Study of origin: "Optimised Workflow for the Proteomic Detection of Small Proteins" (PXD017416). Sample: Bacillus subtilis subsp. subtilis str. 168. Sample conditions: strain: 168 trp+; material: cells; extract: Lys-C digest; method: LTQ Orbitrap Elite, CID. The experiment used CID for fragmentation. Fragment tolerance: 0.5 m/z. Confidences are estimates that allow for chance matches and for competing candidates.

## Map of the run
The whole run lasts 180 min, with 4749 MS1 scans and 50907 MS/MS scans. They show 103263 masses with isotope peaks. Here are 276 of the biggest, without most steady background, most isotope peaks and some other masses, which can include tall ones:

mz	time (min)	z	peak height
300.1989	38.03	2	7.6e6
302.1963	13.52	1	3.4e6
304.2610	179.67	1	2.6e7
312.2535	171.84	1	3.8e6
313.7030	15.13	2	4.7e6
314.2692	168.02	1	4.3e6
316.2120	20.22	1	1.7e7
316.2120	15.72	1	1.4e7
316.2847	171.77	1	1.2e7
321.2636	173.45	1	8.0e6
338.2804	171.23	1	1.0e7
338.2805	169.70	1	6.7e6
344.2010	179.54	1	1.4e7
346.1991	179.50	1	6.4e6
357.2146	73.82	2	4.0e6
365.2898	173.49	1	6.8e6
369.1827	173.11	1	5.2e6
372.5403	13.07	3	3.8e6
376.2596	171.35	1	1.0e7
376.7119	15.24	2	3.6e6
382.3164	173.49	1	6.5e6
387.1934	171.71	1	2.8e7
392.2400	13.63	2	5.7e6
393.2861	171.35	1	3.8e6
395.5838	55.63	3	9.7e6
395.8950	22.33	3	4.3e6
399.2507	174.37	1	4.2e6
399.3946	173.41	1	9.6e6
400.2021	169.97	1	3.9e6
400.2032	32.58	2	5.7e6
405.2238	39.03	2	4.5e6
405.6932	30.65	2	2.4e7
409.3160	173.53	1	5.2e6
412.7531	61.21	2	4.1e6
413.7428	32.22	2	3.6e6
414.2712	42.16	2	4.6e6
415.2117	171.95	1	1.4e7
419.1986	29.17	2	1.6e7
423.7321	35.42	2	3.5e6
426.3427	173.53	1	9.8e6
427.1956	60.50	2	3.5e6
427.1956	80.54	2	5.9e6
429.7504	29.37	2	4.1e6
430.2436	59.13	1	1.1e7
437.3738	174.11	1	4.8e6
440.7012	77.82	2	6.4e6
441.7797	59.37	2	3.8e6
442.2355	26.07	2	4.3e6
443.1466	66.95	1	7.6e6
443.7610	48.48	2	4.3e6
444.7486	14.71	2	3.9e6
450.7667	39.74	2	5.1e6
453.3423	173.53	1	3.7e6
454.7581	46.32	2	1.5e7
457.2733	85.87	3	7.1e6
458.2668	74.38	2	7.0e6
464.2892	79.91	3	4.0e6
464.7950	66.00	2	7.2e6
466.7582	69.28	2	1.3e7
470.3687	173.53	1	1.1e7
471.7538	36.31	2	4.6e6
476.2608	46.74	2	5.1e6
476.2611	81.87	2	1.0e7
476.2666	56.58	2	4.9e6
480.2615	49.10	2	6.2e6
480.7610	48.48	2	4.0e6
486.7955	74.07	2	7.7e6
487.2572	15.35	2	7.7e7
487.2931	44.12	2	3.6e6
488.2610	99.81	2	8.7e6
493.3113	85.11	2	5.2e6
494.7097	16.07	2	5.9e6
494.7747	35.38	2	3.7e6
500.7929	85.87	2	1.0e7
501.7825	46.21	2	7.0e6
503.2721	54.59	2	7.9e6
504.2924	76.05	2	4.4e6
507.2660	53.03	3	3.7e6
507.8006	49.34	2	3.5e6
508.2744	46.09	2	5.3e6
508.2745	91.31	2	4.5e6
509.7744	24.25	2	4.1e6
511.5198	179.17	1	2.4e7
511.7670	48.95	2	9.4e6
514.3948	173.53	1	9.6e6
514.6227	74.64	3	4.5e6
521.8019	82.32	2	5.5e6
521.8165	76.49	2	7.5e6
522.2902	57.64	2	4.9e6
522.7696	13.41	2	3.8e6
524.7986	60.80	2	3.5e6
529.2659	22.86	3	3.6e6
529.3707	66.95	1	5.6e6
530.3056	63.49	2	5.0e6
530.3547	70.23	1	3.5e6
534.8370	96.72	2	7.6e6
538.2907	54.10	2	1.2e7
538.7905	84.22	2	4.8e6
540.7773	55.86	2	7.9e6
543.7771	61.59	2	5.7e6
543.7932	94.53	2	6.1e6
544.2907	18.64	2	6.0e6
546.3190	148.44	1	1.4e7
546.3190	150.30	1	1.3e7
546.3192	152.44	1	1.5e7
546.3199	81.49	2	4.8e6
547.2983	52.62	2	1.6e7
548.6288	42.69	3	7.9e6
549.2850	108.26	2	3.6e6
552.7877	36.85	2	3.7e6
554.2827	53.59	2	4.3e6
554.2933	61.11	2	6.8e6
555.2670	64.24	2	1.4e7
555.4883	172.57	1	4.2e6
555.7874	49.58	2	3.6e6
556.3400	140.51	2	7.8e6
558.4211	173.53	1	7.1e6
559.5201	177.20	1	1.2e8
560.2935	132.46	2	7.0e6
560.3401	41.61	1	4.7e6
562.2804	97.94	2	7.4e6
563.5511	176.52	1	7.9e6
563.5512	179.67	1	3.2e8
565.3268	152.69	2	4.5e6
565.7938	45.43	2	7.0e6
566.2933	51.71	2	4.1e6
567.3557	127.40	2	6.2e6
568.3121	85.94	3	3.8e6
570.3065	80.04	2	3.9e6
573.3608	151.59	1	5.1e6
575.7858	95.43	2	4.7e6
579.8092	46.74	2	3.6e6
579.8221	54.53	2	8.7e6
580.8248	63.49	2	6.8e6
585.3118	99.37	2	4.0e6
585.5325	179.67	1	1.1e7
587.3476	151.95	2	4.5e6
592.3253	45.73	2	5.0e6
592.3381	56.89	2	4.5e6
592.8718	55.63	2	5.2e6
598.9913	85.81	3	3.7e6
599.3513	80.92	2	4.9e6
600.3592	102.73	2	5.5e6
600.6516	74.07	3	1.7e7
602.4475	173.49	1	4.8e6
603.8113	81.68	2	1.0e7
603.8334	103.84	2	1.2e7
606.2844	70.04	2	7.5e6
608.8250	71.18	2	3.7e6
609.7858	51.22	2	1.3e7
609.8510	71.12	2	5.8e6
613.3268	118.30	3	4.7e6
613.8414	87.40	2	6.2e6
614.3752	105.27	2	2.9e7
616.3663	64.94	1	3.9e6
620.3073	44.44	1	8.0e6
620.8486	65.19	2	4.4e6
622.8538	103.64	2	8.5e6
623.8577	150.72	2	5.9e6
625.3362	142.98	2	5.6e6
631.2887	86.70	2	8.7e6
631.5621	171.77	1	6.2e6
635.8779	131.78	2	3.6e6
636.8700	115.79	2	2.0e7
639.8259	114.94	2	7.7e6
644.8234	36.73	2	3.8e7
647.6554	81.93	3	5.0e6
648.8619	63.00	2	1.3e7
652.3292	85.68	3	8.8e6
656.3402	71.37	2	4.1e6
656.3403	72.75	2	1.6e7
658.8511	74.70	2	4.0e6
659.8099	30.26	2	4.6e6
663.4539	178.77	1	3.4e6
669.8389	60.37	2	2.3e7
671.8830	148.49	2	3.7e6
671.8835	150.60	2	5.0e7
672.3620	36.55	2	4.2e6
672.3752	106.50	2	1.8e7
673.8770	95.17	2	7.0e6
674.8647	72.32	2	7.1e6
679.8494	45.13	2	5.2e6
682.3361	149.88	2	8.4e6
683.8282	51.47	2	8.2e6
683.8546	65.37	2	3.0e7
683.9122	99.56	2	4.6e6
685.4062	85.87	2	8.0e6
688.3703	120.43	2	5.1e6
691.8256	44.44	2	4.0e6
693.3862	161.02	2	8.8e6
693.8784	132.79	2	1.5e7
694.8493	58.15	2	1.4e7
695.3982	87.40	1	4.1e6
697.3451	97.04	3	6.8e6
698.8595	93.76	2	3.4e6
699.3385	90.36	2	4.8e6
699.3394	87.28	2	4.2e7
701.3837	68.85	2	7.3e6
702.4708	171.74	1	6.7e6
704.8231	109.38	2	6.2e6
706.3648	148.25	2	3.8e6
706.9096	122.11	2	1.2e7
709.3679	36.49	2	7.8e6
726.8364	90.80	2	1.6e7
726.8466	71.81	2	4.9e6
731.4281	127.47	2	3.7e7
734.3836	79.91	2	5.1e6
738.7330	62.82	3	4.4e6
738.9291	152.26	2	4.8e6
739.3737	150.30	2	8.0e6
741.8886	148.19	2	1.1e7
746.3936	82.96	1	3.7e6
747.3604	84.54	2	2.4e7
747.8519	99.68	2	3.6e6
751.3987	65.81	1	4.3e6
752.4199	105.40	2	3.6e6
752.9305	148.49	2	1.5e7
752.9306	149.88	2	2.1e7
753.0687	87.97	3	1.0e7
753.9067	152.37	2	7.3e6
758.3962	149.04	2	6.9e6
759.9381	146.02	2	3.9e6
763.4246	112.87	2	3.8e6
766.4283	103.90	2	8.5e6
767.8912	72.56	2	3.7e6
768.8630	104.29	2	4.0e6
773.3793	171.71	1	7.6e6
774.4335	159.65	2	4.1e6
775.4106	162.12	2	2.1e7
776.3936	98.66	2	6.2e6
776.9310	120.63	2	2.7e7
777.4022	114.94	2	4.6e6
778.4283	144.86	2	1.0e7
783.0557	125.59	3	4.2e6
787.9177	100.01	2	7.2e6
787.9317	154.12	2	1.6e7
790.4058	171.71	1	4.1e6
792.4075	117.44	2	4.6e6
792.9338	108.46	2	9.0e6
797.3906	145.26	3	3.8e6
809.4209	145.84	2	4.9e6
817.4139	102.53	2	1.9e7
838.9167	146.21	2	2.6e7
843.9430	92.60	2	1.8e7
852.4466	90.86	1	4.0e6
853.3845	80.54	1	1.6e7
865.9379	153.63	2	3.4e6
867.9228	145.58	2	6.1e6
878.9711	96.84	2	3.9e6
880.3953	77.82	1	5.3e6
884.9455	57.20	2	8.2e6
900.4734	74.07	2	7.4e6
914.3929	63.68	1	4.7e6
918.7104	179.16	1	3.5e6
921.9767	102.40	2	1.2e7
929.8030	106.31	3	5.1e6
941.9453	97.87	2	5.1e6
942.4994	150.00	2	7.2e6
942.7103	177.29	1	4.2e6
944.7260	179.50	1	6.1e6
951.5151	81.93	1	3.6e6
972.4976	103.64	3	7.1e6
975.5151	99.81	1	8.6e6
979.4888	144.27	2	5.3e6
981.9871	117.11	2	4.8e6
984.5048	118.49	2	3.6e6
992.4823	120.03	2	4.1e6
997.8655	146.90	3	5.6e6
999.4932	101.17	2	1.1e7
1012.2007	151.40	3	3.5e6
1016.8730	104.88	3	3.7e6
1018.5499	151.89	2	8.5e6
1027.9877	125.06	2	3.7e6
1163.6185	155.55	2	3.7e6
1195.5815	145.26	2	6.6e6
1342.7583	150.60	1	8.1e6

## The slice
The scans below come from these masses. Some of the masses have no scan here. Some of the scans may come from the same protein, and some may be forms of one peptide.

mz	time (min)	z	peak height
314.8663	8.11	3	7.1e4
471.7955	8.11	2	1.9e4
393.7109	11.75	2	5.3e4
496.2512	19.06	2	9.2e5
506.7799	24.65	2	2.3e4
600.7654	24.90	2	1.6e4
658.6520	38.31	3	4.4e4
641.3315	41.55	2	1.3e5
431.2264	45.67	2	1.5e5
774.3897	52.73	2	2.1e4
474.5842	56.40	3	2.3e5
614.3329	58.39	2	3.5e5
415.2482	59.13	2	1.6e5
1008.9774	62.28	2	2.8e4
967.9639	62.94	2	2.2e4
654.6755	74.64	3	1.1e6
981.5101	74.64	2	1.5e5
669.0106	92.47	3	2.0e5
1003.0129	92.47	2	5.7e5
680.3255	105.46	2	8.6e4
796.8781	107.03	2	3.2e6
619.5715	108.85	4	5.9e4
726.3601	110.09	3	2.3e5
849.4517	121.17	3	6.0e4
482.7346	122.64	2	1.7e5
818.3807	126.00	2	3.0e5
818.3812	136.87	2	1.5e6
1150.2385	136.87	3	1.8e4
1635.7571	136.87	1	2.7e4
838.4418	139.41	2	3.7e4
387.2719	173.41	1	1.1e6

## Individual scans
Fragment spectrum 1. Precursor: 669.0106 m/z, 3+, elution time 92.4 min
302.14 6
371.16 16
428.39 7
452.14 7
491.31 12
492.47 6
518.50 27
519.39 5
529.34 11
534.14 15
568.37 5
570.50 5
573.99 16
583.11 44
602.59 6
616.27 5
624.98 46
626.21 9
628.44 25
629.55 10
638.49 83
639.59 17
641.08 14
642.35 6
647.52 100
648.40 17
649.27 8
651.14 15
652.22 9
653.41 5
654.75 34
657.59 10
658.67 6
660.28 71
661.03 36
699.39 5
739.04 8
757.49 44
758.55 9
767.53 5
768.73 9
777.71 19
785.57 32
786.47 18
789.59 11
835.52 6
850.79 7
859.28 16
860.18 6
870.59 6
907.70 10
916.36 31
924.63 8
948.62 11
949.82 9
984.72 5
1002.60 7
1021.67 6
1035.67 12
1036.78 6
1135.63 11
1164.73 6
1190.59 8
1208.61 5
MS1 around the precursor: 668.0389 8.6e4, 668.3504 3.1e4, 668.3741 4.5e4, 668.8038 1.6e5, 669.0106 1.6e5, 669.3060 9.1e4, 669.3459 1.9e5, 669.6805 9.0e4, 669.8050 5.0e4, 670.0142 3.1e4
Explained peaks: 428.39 (y4), 452.14 (b3), 529.34 (y5), 568.37 (b9 2+), 624.98 (b10 2+), 628.44 (y6), 629.55 (y6 iso1), 739.04 (b12 2+), 757.49 (y7), 758.55 (y7 iso1), 777.71 (y14 2+), 789.59 (b13 2+), 835.52 (b6), 859.28 (y15 2+), 870.59 (y8), 916.36 (y16 2+), 984.72 (y9), 1135.63 (b9)
Interpretation: [Carbamyl]-MNYNIRGENIEVTPALK - 85%
Protein: Ribosome hibernation promotion factor (yvyD, P28368)

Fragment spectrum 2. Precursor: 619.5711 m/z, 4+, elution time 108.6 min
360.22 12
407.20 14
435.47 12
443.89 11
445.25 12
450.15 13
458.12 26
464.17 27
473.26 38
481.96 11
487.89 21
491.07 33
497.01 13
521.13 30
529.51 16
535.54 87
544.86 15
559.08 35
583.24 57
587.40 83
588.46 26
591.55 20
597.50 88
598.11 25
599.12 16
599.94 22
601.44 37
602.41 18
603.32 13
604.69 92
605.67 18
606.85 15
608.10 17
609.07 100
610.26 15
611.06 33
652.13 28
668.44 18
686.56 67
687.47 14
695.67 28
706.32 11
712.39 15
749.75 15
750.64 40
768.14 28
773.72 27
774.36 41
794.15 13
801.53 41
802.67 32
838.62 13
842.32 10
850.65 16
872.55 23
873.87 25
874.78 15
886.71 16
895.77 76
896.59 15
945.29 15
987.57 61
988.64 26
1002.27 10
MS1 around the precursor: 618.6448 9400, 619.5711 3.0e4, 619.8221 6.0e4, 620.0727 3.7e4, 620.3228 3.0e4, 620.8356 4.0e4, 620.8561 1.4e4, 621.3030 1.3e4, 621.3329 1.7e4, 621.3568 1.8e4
Explained peaks: 473.26 (y4), 559.08 (b14 3+), 587.40 (y5), 588.46 (y5 iso1), 597.50 (b15 3+), 652.13 (b10 2+), 686.56 (y6), 687.47 (y6 iso1), 801.53 (y7), 872.55 (y8), 895.77 (b15 2+), 945.29 (b16 2+), 987.57 (y9), 988.64 (y9 iso1), 1002.27 (b17 2+ or y17-H2O 2+)
Interpretation: [Carbamyl]-IGKLERYFDHSVDADVNVNLK - 35%; IGK[Carbamyl]LERYFDHSVDADVNVNLK - 25%
The peaks do not settle the modification site.
Protein: Ribosome hibernation promotion factor (yvyD, P28368), if the peptide is right

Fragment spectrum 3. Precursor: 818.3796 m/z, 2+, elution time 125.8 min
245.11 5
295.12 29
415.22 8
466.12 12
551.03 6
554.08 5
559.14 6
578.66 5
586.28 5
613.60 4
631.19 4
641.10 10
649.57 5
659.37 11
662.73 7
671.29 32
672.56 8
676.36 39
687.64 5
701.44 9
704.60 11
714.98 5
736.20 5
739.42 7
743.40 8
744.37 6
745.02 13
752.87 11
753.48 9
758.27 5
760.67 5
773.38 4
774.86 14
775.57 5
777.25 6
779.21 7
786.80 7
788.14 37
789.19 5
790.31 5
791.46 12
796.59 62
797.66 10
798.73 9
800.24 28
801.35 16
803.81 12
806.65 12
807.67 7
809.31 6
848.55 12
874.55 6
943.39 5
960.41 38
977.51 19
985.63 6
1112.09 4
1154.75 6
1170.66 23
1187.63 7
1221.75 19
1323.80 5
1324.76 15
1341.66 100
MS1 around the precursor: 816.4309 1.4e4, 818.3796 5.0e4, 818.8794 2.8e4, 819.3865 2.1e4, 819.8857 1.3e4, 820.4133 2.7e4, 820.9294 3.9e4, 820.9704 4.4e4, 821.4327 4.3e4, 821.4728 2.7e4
Explained peaks: 295.12 (y2), 415.22 (b4), 466.12 (y3), 659.37 (b6), 671.29 (b12 2+), 676.36 (y5), 745.02 (b13 2+), 773.38 (y6-H2O), 791.46 (y6), 809.31 (prec-H2O 2+), 848.55 (y7), 943.39 (b9-NH3), 960.41 (b9), 977.51 (y8), 1170.66 (b11), 1221.75 (y10), 1323.80 (b12-H2O), 1341.66 (b12)
Interpretation: VADEPFEGDPLK[Carbamyl]FE - 90%
Protein: Ferredoxin (fer, P50727)

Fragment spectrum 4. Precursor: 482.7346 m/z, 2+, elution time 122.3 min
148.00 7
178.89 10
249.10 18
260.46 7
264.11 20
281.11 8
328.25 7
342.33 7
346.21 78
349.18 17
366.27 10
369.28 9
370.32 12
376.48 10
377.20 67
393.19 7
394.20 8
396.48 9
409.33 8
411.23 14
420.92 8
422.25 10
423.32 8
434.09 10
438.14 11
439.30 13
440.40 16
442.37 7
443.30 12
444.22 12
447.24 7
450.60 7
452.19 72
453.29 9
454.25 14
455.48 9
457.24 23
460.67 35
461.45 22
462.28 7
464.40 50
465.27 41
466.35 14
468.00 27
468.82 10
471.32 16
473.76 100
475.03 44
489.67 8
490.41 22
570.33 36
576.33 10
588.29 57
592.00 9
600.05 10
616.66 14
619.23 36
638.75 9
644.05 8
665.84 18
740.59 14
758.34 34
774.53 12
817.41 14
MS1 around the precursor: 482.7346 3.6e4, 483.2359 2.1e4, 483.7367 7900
Explained peaks: 148.00 (y1), 249.10 (y2), 264.11 (b2), 328.25 (y3-H2O), 346.21 (y3), 349.18 (a3), 377.20 (b3), 457.24 (y4-H2O), 473.76 (prec-H2O 2+), 475.03 (y4), 490.41 (b4), 588.29 (y5), 619.23 (b5), 758.34 (y7), 817.41 (b7)
Interpretation: [Carbamyl]-YGLIEPTE - 90%
Protein: Ribosome hibernation promotion factor (yvyD, P28368)

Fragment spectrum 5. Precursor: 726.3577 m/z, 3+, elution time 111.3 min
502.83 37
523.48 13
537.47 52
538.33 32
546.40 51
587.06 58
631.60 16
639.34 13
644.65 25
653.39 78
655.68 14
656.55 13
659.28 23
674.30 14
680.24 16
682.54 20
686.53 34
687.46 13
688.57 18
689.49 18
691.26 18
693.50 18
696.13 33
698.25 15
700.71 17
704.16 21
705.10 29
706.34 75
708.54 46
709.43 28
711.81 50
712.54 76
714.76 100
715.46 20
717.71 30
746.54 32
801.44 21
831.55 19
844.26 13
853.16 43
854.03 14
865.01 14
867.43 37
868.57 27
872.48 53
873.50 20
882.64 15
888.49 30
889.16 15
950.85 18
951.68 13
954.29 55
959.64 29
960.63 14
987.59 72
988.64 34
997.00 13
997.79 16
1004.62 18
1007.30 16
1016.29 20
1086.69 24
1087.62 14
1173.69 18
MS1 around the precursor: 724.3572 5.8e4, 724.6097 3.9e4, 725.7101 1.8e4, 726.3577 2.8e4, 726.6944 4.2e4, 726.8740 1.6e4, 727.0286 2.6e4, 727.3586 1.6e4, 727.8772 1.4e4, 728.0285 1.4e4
Explained peaks: 502.83 (b7 2+), 546.40 (b8 2+), 653.39 (b10 2+), 686.53 (y6), 687.46 (y6 iso1), 746.54 (b12 2+), 801.44 (y7), 853.16 (b14 2+), 867.43 (b6), 872.48 (y8), 873.50 (y8 iso1), 959.64 (b16 2+), 987.59 (y9), 988.64 (y9 iso1), 1016.29 (b17 2+), 1086.69 (y10), 1087.62 (y10 iso1), 1173.69 (y11)
Interpretation: [Carbamyl]-LERYFDHSVDADVNVNLK - 75%
Protein: Ribosome hibernation promotion factor (yvyD, P28368), if the peptide is right

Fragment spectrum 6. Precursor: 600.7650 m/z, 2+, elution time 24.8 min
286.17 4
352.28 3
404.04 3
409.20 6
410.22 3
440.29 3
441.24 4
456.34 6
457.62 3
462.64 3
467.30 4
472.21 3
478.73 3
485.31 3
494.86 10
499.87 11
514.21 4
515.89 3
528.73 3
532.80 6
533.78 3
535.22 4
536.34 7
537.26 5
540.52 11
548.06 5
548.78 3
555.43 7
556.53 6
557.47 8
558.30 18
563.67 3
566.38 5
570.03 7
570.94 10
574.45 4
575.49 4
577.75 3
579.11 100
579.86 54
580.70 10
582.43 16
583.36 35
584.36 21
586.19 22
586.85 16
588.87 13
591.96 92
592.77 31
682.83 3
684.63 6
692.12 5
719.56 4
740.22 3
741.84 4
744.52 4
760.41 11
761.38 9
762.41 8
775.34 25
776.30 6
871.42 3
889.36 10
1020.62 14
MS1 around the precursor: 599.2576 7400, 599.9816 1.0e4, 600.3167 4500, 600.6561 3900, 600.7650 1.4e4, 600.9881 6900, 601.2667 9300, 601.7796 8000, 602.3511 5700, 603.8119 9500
Explained peaks: 409.20 (b3-NH3), 591.96 (prec-H2O 2+), 740.22 (b6), 775.34 (y8), 776.30 (y8 iso1), 871.42 (y9-H2O), 889.36 (y9), 1020.62 (y10)
Interpretation: [Carbamyl]-HMNPC[Carbamidomethyl]GVGTGK - 50%
Protein: Bifunctional purine biosynthesis protein PurH (purH, P12048), if the peptide is right

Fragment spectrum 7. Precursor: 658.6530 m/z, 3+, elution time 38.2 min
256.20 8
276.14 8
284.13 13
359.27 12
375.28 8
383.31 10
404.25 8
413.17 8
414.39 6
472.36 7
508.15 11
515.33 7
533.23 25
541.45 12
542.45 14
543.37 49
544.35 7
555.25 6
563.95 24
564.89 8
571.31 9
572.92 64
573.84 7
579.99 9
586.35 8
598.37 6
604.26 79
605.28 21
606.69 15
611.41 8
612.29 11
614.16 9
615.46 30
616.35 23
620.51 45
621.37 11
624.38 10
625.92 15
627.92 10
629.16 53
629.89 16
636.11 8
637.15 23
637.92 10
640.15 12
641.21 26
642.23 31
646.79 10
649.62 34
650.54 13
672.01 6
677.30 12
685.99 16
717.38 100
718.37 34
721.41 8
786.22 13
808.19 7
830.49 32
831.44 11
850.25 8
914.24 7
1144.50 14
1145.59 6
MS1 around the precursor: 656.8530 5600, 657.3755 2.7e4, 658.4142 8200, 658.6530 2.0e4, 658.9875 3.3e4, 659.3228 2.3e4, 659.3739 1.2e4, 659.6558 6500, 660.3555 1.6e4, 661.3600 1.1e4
Explained peaks: 276.14 (y2), 359.27 (y6 2+), 404.25 (y3), 472.36 (b4), 508.15 (b9 2+), 515.33 (y4-H2O), 533.23 (y4), 563.95 (b10-H2O 2+), 572.92 (b10 2+), 604.26 (y5), 605.28 (y5 iso1), 620.51 (b11-H2O 2+), 625.92 (y16 3+), 629.16 (b11 2+), 677.30 (b12-NH3 2+ or b12-H2O 2+), 685.99 (b12 2+ or y12-H2O 2+), 717.38 (y6), 718.37 (y6 iso1), 721.41 (b13 2+), 786.22 (b7 or b14 2+), 830.49 (y7), 831.44 (y7 iso1), 1144.50 (b10), 1145.59 (b10 iso1)
Interpretation: VTRDNAEDNEIIAEQEK - 99%
Protein: Uncharacterized membrane protein YubF (yubF, O32082)

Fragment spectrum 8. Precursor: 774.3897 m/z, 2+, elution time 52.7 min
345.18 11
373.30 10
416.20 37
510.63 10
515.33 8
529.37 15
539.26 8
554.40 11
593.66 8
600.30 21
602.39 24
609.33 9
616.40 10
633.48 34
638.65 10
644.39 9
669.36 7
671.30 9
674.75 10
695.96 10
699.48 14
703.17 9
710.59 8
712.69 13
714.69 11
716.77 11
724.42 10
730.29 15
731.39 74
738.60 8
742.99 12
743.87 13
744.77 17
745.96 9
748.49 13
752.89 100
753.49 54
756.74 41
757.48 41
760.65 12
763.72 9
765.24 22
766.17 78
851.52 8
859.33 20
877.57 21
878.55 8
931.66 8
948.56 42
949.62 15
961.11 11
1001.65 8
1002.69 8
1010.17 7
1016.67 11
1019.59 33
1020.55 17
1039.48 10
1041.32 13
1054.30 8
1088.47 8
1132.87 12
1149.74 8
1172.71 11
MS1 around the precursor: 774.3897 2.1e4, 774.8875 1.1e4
Explained peaks: 345.18 (b3), 416.20 (b4), 515.33 (y4-NH3), 529.37 (b5), 600.30 (b6), 602.39 (y11 2+), 616.40 (y5-NH3), 633.48 (y5), 748.49 (y6), 877.57 (y7), 878.55 (y7 iso1), 931.66 (y8-NH3), 948.56 (y8), 949.62 (y8 iso1), 1016.67 (b10), 1019.59 (y9), 1020.55 (y9 iso1), 1172.71 (b11)
Interpretation: [Carbamyl]-SVDAIAAEDTRQTK - 90%
Protein: Ribosomal RNA small subunit methyltransferase I (rsmI, P37544)

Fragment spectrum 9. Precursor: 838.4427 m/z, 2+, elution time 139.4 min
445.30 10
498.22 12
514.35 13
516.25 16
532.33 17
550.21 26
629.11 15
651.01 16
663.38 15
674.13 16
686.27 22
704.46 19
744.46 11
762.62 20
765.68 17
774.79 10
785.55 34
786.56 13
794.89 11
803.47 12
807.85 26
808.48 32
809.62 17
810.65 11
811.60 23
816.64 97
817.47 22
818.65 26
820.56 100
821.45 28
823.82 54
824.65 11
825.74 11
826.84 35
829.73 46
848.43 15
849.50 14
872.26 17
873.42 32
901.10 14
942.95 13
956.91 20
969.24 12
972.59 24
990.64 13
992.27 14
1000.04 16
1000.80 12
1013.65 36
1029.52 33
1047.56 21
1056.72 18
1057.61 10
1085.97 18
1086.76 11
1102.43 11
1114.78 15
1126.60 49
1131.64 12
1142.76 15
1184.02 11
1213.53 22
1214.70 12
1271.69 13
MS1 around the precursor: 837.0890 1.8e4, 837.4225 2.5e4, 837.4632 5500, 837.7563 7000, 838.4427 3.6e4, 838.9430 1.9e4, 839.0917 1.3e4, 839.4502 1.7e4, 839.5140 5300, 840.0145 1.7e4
Explained peaks: 498.22 (b4-H2O), 516.25 (b4), 550.21 (y6), 629.11 (b5), 663.38 (y7), 686.27 (b6), 744.46 (y8-H2O), 762.62 (y8), 785.55 (b7), 786.56 (b7 iso1), 829.73 (prec-H2O 2+), 990.64 (y10), 1013.65 (b9), 1047.56 (y11), 1126.60 (b10), 1213.53 (b11), 1214.70 (b11 iso1), 1271.69 (y13-H2O)
Interpretation: [Carbamyl]-ELTELGVEVISTGGTK - 90%
Protein: Bifunctional purine biosynthesis protein PurH (purH, P12048)

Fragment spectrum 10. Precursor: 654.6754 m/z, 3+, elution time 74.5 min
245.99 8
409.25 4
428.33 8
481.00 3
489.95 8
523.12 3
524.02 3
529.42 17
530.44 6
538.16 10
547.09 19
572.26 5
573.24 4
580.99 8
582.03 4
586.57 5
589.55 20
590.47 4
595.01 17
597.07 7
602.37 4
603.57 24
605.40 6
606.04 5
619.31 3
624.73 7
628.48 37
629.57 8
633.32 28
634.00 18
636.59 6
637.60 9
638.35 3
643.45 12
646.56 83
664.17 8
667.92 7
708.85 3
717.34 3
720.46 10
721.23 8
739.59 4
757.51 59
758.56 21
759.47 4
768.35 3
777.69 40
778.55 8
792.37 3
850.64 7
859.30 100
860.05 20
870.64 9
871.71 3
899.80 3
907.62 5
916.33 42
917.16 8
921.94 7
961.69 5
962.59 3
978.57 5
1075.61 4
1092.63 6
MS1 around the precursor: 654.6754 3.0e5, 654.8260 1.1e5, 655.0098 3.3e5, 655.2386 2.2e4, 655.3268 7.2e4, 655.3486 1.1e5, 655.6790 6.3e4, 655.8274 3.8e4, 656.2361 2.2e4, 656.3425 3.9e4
Against scan 1, the neutral mass is about 43.01 Da lighter. The peaks in common include scan 1's y4, y5, y6, y7, y8, y14 2+, y15 2+ and y16 2+. Moved by the same mass, divided by the ion's charge: scan 1's b3 to 409.25, b6 to 792.37, b9 to 1092.63, b9 2+ to 547.09, b10 2+ to 603.57.
Explained peaks: 409.25 (b3), 428.33 (y4), 489.95 (b8 2+), 529.42 (y5), 530.44 (y5 iso1), 547.09 (b9 2+), 603.57 (b10 2+), 619.31 (b5-NH3), 628.48 (y6), 629.57 (y6 iso1), 664.17 (y12 2+), 667.92 (b11 2+), 720.46 (y13 2+), 757.51 (y7), 758.56 (y7 iso1), 777.69 (y14 2+), 792.37 (b6), 859.30 (y15 2+), 870.64 (y8), 871.71 (y8 iso1), 916.33 (y16 2+), 978.57 (b8), 1092.63 (b9)
Interpretation: MNYNIRGENIEVTPALK - 99%
Protein: Ribosome hibernation promotion factor (yvyD, P28368)

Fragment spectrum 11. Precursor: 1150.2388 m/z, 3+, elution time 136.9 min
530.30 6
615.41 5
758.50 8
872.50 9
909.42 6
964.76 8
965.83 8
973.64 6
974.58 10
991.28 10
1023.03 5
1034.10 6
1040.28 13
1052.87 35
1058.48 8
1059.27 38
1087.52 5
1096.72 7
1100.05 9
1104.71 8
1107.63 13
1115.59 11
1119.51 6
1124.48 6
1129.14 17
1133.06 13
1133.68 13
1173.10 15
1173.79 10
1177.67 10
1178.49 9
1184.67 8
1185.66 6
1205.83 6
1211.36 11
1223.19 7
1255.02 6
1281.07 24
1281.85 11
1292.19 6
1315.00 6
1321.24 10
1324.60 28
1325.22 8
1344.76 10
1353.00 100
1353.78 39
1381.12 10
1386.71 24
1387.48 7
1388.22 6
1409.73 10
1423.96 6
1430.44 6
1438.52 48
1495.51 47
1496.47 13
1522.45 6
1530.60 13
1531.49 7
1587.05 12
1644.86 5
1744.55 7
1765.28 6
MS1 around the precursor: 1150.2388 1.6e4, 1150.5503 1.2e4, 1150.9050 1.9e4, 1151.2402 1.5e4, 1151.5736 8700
Explained peaks: 530.30 (y4), 615.41 (b6-NH3), 758.50 (y6), 872.50 (b9-NH3), 909.42 (y15 2+), 973.64 (y16 2+), 1023.03 (y17 2+), 1052.87 (b20 2+), 1058.48 (y18 2+ or y29 3+), 1223.19 (y21 2+), 1324.60 (y23 2+), 1353.00 (y24 2+), 1386.71 (b14-H2O), 1530.60 (y28 2+), 1587.05 (y29 2+)
Interpretation: YLLANGLGSDTDIAVQDDIEEEESLDIVRQK - 90%
Protein: Ribosome hibernation promotion factor (yvyD, P28368)

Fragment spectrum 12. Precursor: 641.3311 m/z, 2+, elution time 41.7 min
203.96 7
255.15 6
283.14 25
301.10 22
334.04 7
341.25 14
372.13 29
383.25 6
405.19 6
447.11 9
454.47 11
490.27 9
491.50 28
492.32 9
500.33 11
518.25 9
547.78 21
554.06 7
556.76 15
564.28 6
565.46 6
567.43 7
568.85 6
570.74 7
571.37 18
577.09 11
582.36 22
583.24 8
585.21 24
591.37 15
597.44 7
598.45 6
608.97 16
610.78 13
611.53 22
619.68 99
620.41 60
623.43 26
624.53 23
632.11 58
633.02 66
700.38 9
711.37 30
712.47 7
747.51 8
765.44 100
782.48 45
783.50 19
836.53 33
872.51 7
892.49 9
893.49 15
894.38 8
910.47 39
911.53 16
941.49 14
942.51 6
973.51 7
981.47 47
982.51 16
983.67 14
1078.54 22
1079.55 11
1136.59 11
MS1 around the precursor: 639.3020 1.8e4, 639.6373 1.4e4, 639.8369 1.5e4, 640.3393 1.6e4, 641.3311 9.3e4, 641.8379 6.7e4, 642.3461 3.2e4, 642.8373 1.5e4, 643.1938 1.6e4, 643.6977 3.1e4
Explained peaks: 283.14 (b3-H2O), 301.10 (b3), 341.25 (y3), 372.13 (b4), 491.50 (y9 2+), 500.33 (b5), 547.78 (y10 2+), 564.28 (y5-H2O), 565.46 (y5-NH3), 571.37 (b6), 582.36 (y5), 583.24 (y5 iso1), 591.37 (y11 2+), 632.11 (prec-H2O 2+), 700.38 (b7), 711.37 (y6), 712.47 (y6 iso1), 765.44 (y7-NH3), 782.48 (y7), 783.50 (y7 iso1), 892.49 (y8-H2O), 893.49 (y8-NH3), 894.38 (y8-NH3 iso1), 910.47 (y8), 911.53 (y8 iso1), 941.49 (b9), 942.51 (b9 iso1), 981.47 (y9), 982.51 (y9 iso1), 1078.54 (b10), 1079.55 (b10 iso1)
Interpretation: [Carbamyl]-GSIAQAEQLHGK - 85%
Protein: Bifunctional purine biosynthesis protein PurH (purH, P12048)

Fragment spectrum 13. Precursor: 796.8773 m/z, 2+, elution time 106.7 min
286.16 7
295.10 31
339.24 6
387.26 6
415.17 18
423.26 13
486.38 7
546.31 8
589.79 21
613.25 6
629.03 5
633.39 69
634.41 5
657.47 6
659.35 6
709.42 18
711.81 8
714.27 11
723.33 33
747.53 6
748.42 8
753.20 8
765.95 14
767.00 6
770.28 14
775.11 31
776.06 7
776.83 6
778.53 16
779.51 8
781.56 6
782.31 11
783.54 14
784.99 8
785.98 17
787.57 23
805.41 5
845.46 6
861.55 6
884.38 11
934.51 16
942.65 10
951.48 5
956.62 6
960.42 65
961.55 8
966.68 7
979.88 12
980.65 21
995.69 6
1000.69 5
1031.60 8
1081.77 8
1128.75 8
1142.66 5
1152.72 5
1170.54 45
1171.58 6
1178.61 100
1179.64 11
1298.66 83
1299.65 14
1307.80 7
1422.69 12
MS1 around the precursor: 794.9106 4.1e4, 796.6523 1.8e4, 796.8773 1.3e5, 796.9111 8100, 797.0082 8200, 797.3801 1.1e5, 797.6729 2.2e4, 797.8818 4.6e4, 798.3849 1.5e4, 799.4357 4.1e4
Against scan 3, this peptide measures about 43.00 Da lighter. Recurring here: scan 3's b4, b6, b9, b11 and y2. Moved by the same mass, divided by the ion's charge: scan 3's b12 to 1298.66, b13 2+ to 723.33, y3 to 423.26, y5 to 633.39, y6 to 748.42.
Explained peaks: 286.16 (b3), 295.10 (y2), 387.26 (a4), 415.17 (b4), 423.26 (y3), 589.79 (y10 2+), 633.39 (y5), 634.41 (y5 iso1), 659.35 (b6), 711.81 (y12 2+), 723.33 (b13 2+), 747.53 (y13 2+), 748.42 (y6), 770.28 (b7-H2O), 805.41 (y7), 845.46 (b8), 934.51 (y8), 960.42 (b9), 961.55 (b9 iso1), 1142.66 (a11), 1170.54 (b11), 1171.58 (b11 iso1), 1178.61 (y10), 1179.64 (y10 iso1), 1298.66 (b12), 1299.65 (b12 iso1), 1422.69 (y12)
Interpretation: VADEPFEGDPLKFE - 99%
Protein: Ferredoxin (fer, P50727)

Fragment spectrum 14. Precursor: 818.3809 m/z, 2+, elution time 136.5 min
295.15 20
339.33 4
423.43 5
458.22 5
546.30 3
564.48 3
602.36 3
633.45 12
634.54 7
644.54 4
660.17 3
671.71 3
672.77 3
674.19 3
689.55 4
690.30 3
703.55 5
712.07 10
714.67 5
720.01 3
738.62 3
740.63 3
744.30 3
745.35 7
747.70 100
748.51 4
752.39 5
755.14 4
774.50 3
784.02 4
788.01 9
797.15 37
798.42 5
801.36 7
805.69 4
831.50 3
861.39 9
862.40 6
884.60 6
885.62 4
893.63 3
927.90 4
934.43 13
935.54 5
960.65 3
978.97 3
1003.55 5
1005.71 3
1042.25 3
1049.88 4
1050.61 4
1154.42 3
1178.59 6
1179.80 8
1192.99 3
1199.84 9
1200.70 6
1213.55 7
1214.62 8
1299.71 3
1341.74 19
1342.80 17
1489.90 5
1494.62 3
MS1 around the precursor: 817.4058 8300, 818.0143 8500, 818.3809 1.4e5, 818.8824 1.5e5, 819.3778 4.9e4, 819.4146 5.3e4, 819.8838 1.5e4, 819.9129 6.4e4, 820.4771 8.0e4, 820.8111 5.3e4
Compared with scan 13, this peptide measures about 43.01 Da heavier. Recurring here: that scan's y2, y5, y8, y10, y12 2+ and y13 2+. Shifted by that mass: that scan's b4 to 458.22, b9 to 1003.55, b11 to 1213.55, b12 to 1341.74.
Explained peaks: 295.15 (y2), 458.22 (b4), 633.45 (y5), 712.07 (y12 2+), 747.70 (y13 2+), 831.50 (b7), 934.43 (y8), 935.54 (y8 iso1), 1003.55 (b9), 1178.59 (y10), 1213.55 (b11), 1341.74 (b12), 1342.80 (b12 iso1)
Interpretation: [Carbamyl]-VADEPFEGDPLKFE - 85%
Protein: Ferredoxin (fer, P50727)

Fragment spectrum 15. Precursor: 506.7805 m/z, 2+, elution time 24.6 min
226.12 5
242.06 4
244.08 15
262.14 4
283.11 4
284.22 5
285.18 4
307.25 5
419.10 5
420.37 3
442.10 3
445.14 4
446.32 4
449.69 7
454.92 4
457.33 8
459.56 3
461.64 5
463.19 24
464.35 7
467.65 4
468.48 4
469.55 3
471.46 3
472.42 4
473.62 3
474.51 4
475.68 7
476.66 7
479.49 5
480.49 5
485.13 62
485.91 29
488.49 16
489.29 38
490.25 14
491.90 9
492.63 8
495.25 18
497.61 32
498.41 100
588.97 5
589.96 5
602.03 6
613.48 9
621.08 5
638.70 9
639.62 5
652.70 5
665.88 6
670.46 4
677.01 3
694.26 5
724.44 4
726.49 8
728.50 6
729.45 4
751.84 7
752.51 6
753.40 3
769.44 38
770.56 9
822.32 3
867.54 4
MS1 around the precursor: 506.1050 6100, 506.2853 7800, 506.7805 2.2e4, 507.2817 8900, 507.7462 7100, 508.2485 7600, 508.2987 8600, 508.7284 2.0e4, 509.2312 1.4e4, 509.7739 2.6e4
Explained peaks: 244.08 (y2), 457.33 (y4), 497.61 (prec-H2O 2+), 613.48 (y5), 670.46 (b6), 728.50 (y6), 729.45 (y6 iso1), 752.51 (b7-NH3), 753.40 (b7-NH3 iso1), 769.44 (b7), 770.56 (b7 iso1)
Interpretation: [Carbamyl]-AAVDRNVPK - 80%
Protein: Ribosomal RNA small subunit methyltransferase I (rsmI, P37544), if the peptide is right

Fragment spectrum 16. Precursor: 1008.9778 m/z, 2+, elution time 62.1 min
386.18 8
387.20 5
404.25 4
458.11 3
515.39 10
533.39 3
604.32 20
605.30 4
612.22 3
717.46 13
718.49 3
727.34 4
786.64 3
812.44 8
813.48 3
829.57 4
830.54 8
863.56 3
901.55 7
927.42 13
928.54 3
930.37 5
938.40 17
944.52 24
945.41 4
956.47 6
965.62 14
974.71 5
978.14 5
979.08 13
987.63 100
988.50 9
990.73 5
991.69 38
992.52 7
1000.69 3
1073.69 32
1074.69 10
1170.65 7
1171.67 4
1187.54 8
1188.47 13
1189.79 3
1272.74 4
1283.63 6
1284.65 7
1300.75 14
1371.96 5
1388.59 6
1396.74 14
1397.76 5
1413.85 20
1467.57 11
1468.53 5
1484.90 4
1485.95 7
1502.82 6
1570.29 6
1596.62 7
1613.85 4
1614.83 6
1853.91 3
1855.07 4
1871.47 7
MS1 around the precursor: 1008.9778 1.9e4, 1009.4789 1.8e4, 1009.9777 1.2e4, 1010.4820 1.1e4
Against scan 7, the neutral mass is about 43.00 Da heavier. Shared peaks include that scan's y3, y4, y5, y6 and y7. Moved by the same mass: that scan's b4 to 515.39, b10 to 1187.54.
Explained peaks: 386.18 (y3-H2O), 404.25 (y3), 515.39 (b4), 533.39 (y4), 604.32 (y5), 605.30 (y5 iso1), 612.22 (b5-NH3), 717.46 (y6), 718.49 (y6 iso1), 812.44 (b7-NH3), 829.57 (b7), 830.54 (y7), 927.42 (b8-NH3), 928.54 (b8-NH3 iso1), 938.40 (y16 2+), 944.52 (b8), 945.41 (b8 iso1), 1073.69 (y9), 1074.69 (y9 iso1), 1187.54 (b10), 1188.47 (y10), 1272.74 (a11), 1283.63 (b11-NH3), 1300.75 (b11), 1388.59 (y12), 1396.74 (b12-NH3), 1397.76 (b12-NH3 iso1), 1413.85 (b12), 1467.57 (b13-NH3), 1468.53 (b13-NH3 iso1), 1502.82 (y13), 1613.85 (b14), 1853.91 (b16-NH3), 1855.07 (b16-NH3 iso1)
Interpretation: [Carbamyl]-VTRDNAEDNEIIAEQEK - 90%
Protein: Uncharacterized membrane protein YubF (yubF, O32082)

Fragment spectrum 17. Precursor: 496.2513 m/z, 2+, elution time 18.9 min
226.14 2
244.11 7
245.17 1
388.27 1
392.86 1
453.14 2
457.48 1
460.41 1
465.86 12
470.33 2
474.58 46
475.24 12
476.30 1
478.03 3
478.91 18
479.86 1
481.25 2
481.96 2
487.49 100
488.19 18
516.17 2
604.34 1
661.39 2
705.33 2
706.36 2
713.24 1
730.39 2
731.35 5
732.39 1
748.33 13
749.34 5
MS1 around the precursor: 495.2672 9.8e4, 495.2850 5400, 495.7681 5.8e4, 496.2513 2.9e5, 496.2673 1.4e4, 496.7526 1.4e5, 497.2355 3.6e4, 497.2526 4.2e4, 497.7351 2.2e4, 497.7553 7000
Explained peaks: 226.14 (y2-H2O), 244.11 (y2), 487.49 (prec-H2O 2+), 488.19 (prec-NH3 2+), 730.39 (b6-H2O), 731.35 (b6-NH3), 732.39 (b6-NH3 iso1), 748.33 (b6), 749.34 (b6 iso1)
Interpretation: [Carbamyl]-FREQGSPK - 85%
Protein: Ribosome hibernation promotion factor (yvyD, P28368)

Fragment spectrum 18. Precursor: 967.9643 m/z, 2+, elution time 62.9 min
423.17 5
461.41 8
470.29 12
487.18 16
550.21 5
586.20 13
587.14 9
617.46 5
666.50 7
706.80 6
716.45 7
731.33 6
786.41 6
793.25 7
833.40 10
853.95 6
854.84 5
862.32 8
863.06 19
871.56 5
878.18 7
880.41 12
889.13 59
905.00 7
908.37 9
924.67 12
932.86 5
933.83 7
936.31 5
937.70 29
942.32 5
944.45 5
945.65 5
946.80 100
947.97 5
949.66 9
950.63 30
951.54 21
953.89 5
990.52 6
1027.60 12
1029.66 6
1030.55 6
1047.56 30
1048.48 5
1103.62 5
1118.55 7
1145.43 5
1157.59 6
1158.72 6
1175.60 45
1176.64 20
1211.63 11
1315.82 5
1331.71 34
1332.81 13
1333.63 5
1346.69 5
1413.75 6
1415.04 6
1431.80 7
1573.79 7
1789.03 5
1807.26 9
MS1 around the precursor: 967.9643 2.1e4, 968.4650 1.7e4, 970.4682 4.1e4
Explained peaks: 461.41 (y5), 487.18 (b4-H2O), 586.20 (b5-H2O), 617.46 (y6), 666.50 (y14 2+), 731.33 (y7), 889.13 (y18 2+), 990.52 (y9), 1029.66 (y10-H2O), 1030.55 (y10-NH3), 1047.56 (y10), 1048.48 (y10 iso1), 1118.55 (y11), 1157.59 (y12-H2O), 1175.60 (y12), 1176.64 (y12 iso1), 1331.71 (y14), 1332.81 (y14 iso1), 1413.75 (y15-NH3), 1573.79 (b15)
Interpretation: [Carbamyl]-DNMTVGVGAGQMNRVGSAK - 85%
Protein: Bifunctional purine biosynthesis protein PurH (purH, P12048)

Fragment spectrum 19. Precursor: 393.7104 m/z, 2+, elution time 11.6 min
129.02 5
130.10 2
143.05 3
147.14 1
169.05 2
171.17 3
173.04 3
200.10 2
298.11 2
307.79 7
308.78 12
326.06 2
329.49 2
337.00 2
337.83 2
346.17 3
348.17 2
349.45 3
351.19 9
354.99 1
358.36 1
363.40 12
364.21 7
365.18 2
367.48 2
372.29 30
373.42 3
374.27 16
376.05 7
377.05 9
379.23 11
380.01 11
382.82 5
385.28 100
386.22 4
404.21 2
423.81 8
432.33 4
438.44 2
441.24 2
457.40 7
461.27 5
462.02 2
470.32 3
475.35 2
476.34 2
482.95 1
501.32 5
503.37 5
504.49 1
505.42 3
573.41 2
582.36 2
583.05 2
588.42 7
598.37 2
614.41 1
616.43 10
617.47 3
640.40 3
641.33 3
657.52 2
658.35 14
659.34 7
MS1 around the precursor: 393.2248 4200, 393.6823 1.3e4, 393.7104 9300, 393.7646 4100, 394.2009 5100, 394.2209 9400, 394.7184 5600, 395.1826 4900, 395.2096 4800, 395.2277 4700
Explained peaks: -
Interpretation: unassigned

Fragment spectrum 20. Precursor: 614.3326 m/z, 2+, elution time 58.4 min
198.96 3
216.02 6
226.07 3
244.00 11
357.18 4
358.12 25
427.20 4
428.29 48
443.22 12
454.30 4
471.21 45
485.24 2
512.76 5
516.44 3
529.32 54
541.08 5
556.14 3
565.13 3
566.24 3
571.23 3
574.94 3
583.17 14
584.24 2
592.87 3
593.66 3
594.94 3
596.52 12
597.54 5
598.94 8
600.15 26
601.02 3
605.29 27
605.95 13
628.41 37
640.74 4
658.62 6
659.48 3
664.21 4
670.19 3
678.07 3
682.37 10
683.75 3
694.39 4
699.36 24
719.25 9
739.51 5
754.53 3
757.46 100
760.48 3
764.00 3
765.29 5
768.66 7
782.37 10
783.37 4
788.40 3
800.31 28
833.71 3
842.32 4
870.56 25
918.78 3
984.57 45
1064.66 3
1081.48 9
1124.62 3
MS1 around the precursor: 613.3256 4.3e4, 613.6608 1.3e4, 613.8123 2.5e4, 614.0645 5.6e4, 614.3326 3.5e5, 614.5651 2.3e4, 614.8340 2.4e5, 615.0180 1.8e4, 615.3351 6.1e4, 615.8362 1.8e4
Against scan 10, this peptide measures about 734.35 Da lighter. The peaks in common include that scan's y4, y5, y6, y7 and y8. Moved by the same mass: scan 10's b8 to 244.00 (b2 here), b9 to 358.12 (b3 here).
Explained peaks: 216.02 (a2), 226.07 (b2-H2O), 244.00 (b2), 358.12 (b3), 428.29 (y4), 443.22 (a4), 454.30 (b4-NH3), 471.21 (b4), 529.32 (y5), 583.17 (b5-NH3), 584.24 (b5-NH3 iso1), 600.15 (b5), 601.02 (b5 iso1), 605.29 (prec-H2O 2+), 628.41 (y6), 682.37 (b6-NH3), 699.36 (b6), 739.51 (y7-H2O), 757.46 (y7), 782.37 (b7-H2O), 800.31 (b7), 870.56 (y8), 984.57 (y9), 1081.48 (b10)
Interpretation: [Carbamidomethyl]-GENIEVTPALK - 60%; GE[Carbamidomethyl]NIEVTPALK - 5%
The peaks do not settle the modification site.
Protein: Ribosome hibernation promotion factor (yvyD, P28368), if the peptide is right

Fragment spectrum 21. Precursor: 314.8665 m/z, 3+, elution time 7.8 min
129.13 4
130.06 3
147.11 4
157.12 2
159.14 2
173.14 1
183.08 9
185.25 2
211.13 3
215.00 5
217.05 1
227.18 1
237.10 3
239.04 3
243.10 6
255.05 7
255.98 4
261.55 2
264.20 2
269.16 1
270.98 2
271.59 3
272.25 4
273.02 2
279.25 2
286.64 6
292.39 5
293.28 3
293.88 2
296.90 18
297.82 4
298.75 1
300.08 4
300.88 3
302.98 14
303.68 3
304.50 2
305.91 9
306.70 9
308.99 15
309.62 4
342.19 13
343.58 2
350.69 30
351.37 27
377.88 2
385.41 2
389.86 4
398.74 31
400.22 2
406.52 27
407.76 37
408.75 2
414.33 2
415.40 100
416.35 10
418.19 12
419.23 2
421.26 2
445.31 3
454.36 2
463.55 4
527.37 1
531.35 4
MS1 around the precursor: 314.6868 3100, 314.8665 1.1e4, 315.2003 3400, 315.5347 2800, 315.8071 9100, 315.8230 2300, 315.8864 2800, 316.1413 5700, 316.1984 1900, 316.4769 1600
Explained peaks: 147.11 (y1), 215.00 (a2), 243.10 (b2), 302.98 (y2), 308.99 (prec-H2O 3+), 350.69 (y5 2+), 398.74 (b6 2+), 415.40 (y6 2+)
Interpretation: LERQIRK - 98%
Protein: Ribosome hibernation promotion factor (yvyD, P28368)

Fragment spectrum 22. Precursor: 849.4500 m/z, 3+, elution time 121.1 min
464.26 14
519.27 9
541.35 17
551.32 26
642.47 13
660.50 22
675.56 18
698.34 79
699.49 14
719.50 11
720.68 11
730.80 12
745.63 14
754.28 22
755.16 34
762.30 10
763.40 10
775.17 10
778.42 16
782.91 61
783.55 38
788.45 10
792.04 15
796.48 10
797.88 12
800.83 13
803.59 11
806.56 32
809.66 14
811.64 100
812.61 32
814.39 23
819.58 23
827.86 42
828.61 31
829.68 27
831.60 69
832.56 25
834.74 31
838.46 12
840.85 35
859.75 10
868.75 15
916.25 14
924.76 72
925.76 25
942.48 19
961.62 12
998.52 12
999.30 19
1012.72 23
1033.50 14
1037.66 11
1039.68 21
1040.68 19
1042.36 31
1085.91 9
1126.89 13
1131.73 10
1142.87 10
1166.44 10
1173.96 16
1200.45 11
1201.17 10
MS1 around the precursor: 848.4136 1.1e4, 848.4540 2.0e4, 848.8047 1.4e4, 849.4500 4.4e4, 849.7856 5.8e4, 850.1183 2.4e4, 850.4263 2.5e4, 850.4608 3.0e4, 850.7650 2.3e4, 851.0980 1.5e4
Explained peaks: 464.26 (y4), 551.32 (y5), 698.34 (y6), 699.49 (y6 iso1), 783.55 (y20 3+ or a7), 811.64 (y7 or b7), 859.75 (b15-H2O 2+ or y15-H2O 2+), 868.75 (y15 2+ or b15 2+), 924.76 (y8 or b8), 1037.66 (y9), 1039.68 (b9), 1042.36 (b18 2+), 1085.91 (b19 2+)
Interpretation: VVRQTLNIDPEDELILFSSETK - 99%
Protein: Probable GTP-binding protein EngB (engB, P38424)

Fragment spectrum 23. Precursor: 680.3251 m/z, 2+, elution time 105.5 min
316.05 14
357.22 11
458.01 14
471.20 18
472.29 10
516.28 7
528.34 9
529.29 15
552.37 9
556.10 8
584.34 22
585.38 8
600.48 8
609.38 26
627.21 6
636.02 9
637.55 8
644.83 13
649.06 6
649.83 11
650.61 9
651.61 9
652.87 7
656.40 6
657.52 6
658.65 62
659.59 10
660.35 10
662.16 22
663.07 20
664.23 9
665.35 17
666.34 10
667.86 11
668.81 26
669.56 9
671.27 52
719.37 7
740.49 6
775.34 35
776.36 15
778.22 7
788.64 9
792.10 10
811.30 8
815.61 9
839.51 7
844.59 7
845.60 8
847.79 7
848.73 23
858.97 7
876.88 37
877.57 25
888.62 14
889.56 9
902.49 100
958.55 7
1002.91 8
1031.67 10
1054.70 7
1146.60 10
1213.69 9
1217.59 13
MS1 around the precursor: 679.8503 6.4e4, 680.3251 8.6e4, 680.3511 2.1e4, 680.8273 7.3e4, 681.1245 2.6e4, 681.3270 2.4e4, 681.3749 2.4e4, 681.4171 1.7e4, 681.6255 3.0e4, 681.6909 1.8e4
Relative to scan 14, the neutral mass is about 276.11 Da lighter. The peaks in common include that scan's b11. Shifted by that mass, divided by the ion's charge: that scan's y5 to 357.22 (y3 here), y10 to 902.49 (y8 here), y13 2+ to 609.38 (y11 2+ here).
Explained peaks: 357.22 (y3), 472.29 (y4), 516.28 (y9 2+), 529.29 (y5), 609.38 (y11 2+), 671.27 (prec-H2O 2+), 902.49 (y8), 1031.67 (y9), 1146.60 (y10), 1213.69 (b11), 1217.59 (y11)
Interpretation: [Carbamyl]-VADEPFEGDPLK - 85%
Protein: Ferredoxin (fer, P50727)

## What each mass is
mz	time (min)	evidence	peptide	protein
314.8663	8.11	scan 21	LERQIRK	yvyD
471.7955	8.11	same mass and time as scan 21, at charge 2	LERQIRK	yvyD
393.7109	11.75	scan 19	unknown	-
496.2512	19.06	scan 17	[Carbamyl]-FREQGSPK	yvyD
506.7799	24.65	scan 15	[Carbamyl]-AAVDRNVPK (uncertain)	rsmI, if the peptide is right
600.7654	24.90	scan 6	[Carbamyl]-HMNPC[Carbamidomethyl]GVGTGK (uncertain)	purH, if the peptide is right
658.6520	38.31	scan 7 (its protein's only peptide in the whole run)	VTRDNAEDNEIIAEQEK	yubF (rests on one peptide)
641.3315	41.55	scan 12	[Carbamyl]-GSIAQAEQLHGK	purH
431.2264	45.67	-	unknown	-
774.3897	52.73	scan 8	[Carbamyl]-SVDAIAAEDTRQTK	rsmI
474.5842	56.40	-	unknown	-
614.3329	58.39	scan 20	[Carbamidomethyl]-GENIEVTPALK (uncertain)	yvyD, if the peptide is right
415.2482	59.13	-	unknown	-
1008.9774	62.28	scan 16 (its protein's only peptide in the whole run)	[Carbamyl]-VTRDNAEDNEIIAEQEK	yubF (rests on one peptide)
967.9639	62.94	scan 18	[Carbamyl]-DNMTVGVGAGQMNRVGSAK	purH
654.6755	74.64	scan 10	MNYNIRGENIEVTPALK	yvyD
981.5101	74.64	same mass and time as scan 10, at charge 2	MNYNIRGENIEVTPALK	yvyD
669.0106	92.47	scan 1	[Carbamyl]-MNYNIRGENIEVTPALK	yvyD
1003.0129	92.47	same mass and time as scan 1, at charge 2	[Carbamyl]-MNYNIRGENIEVTPALK	yvyD
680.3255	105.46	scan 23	[Carbamyl]-VADEPFEGDPLK	fer
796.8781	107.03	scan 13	VADEPFEGDPLKFE	fer
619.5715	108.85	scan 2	[Carbamyl]-IGKLERYFDHSVDADVNVNLK (only a guess)	yvyD, if the peptide is right
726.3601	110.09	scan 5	[Carbamyl]-LERYFDHSVDADVNVNLK (uncertain)	yvyD, if the peptide is right
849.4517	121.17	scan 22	VVRQTLNIDPEDELILFSSETK	engB
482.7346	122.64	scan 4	[Carbamyl]-YGLIEPTE	yvyD
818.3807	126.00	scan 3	VADEPFEGDPLK[Carbamyl]FE	fer
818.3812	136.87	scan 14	[Carbamyl]-VADEPFEGDPLKFE	fer
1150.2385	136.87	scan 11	YLLANGLGSDTDIAVQDDIEEEESLDIVRQK	yvyD
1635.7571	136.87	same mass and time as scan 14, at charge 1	[Carbamyl]-VADEPFEGDPLKFE	fer
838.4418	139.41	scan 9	[Carbamyl]-ELTELGVEVISTGGTK	purH
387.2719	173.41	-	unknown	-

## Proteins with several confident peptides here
- Scans 1, 4, 10, 11, 17 and 21: 5 peptides of Ribosome hibernation promotion factor (yvyD, P28368). These scans cover residues 1-17, 84-90, 99-137 and 182-189 of its 189 residues. Scans 2, 5 and 20 may belong here too.
- Scans 3, 13, 14 and 23: 2 peptides of Ferredoxin (fer, P50727). These scans cover residues 69-82 of its 82 residues.
- Scans 9, 12 and 18: 3 peptides of Bifunctional purine biosynthesis protein PurH (purH, P12048). These scans cover residues 22-37, 234-245 and 423-441 of its 512 residues. Scan 6 may belong here too.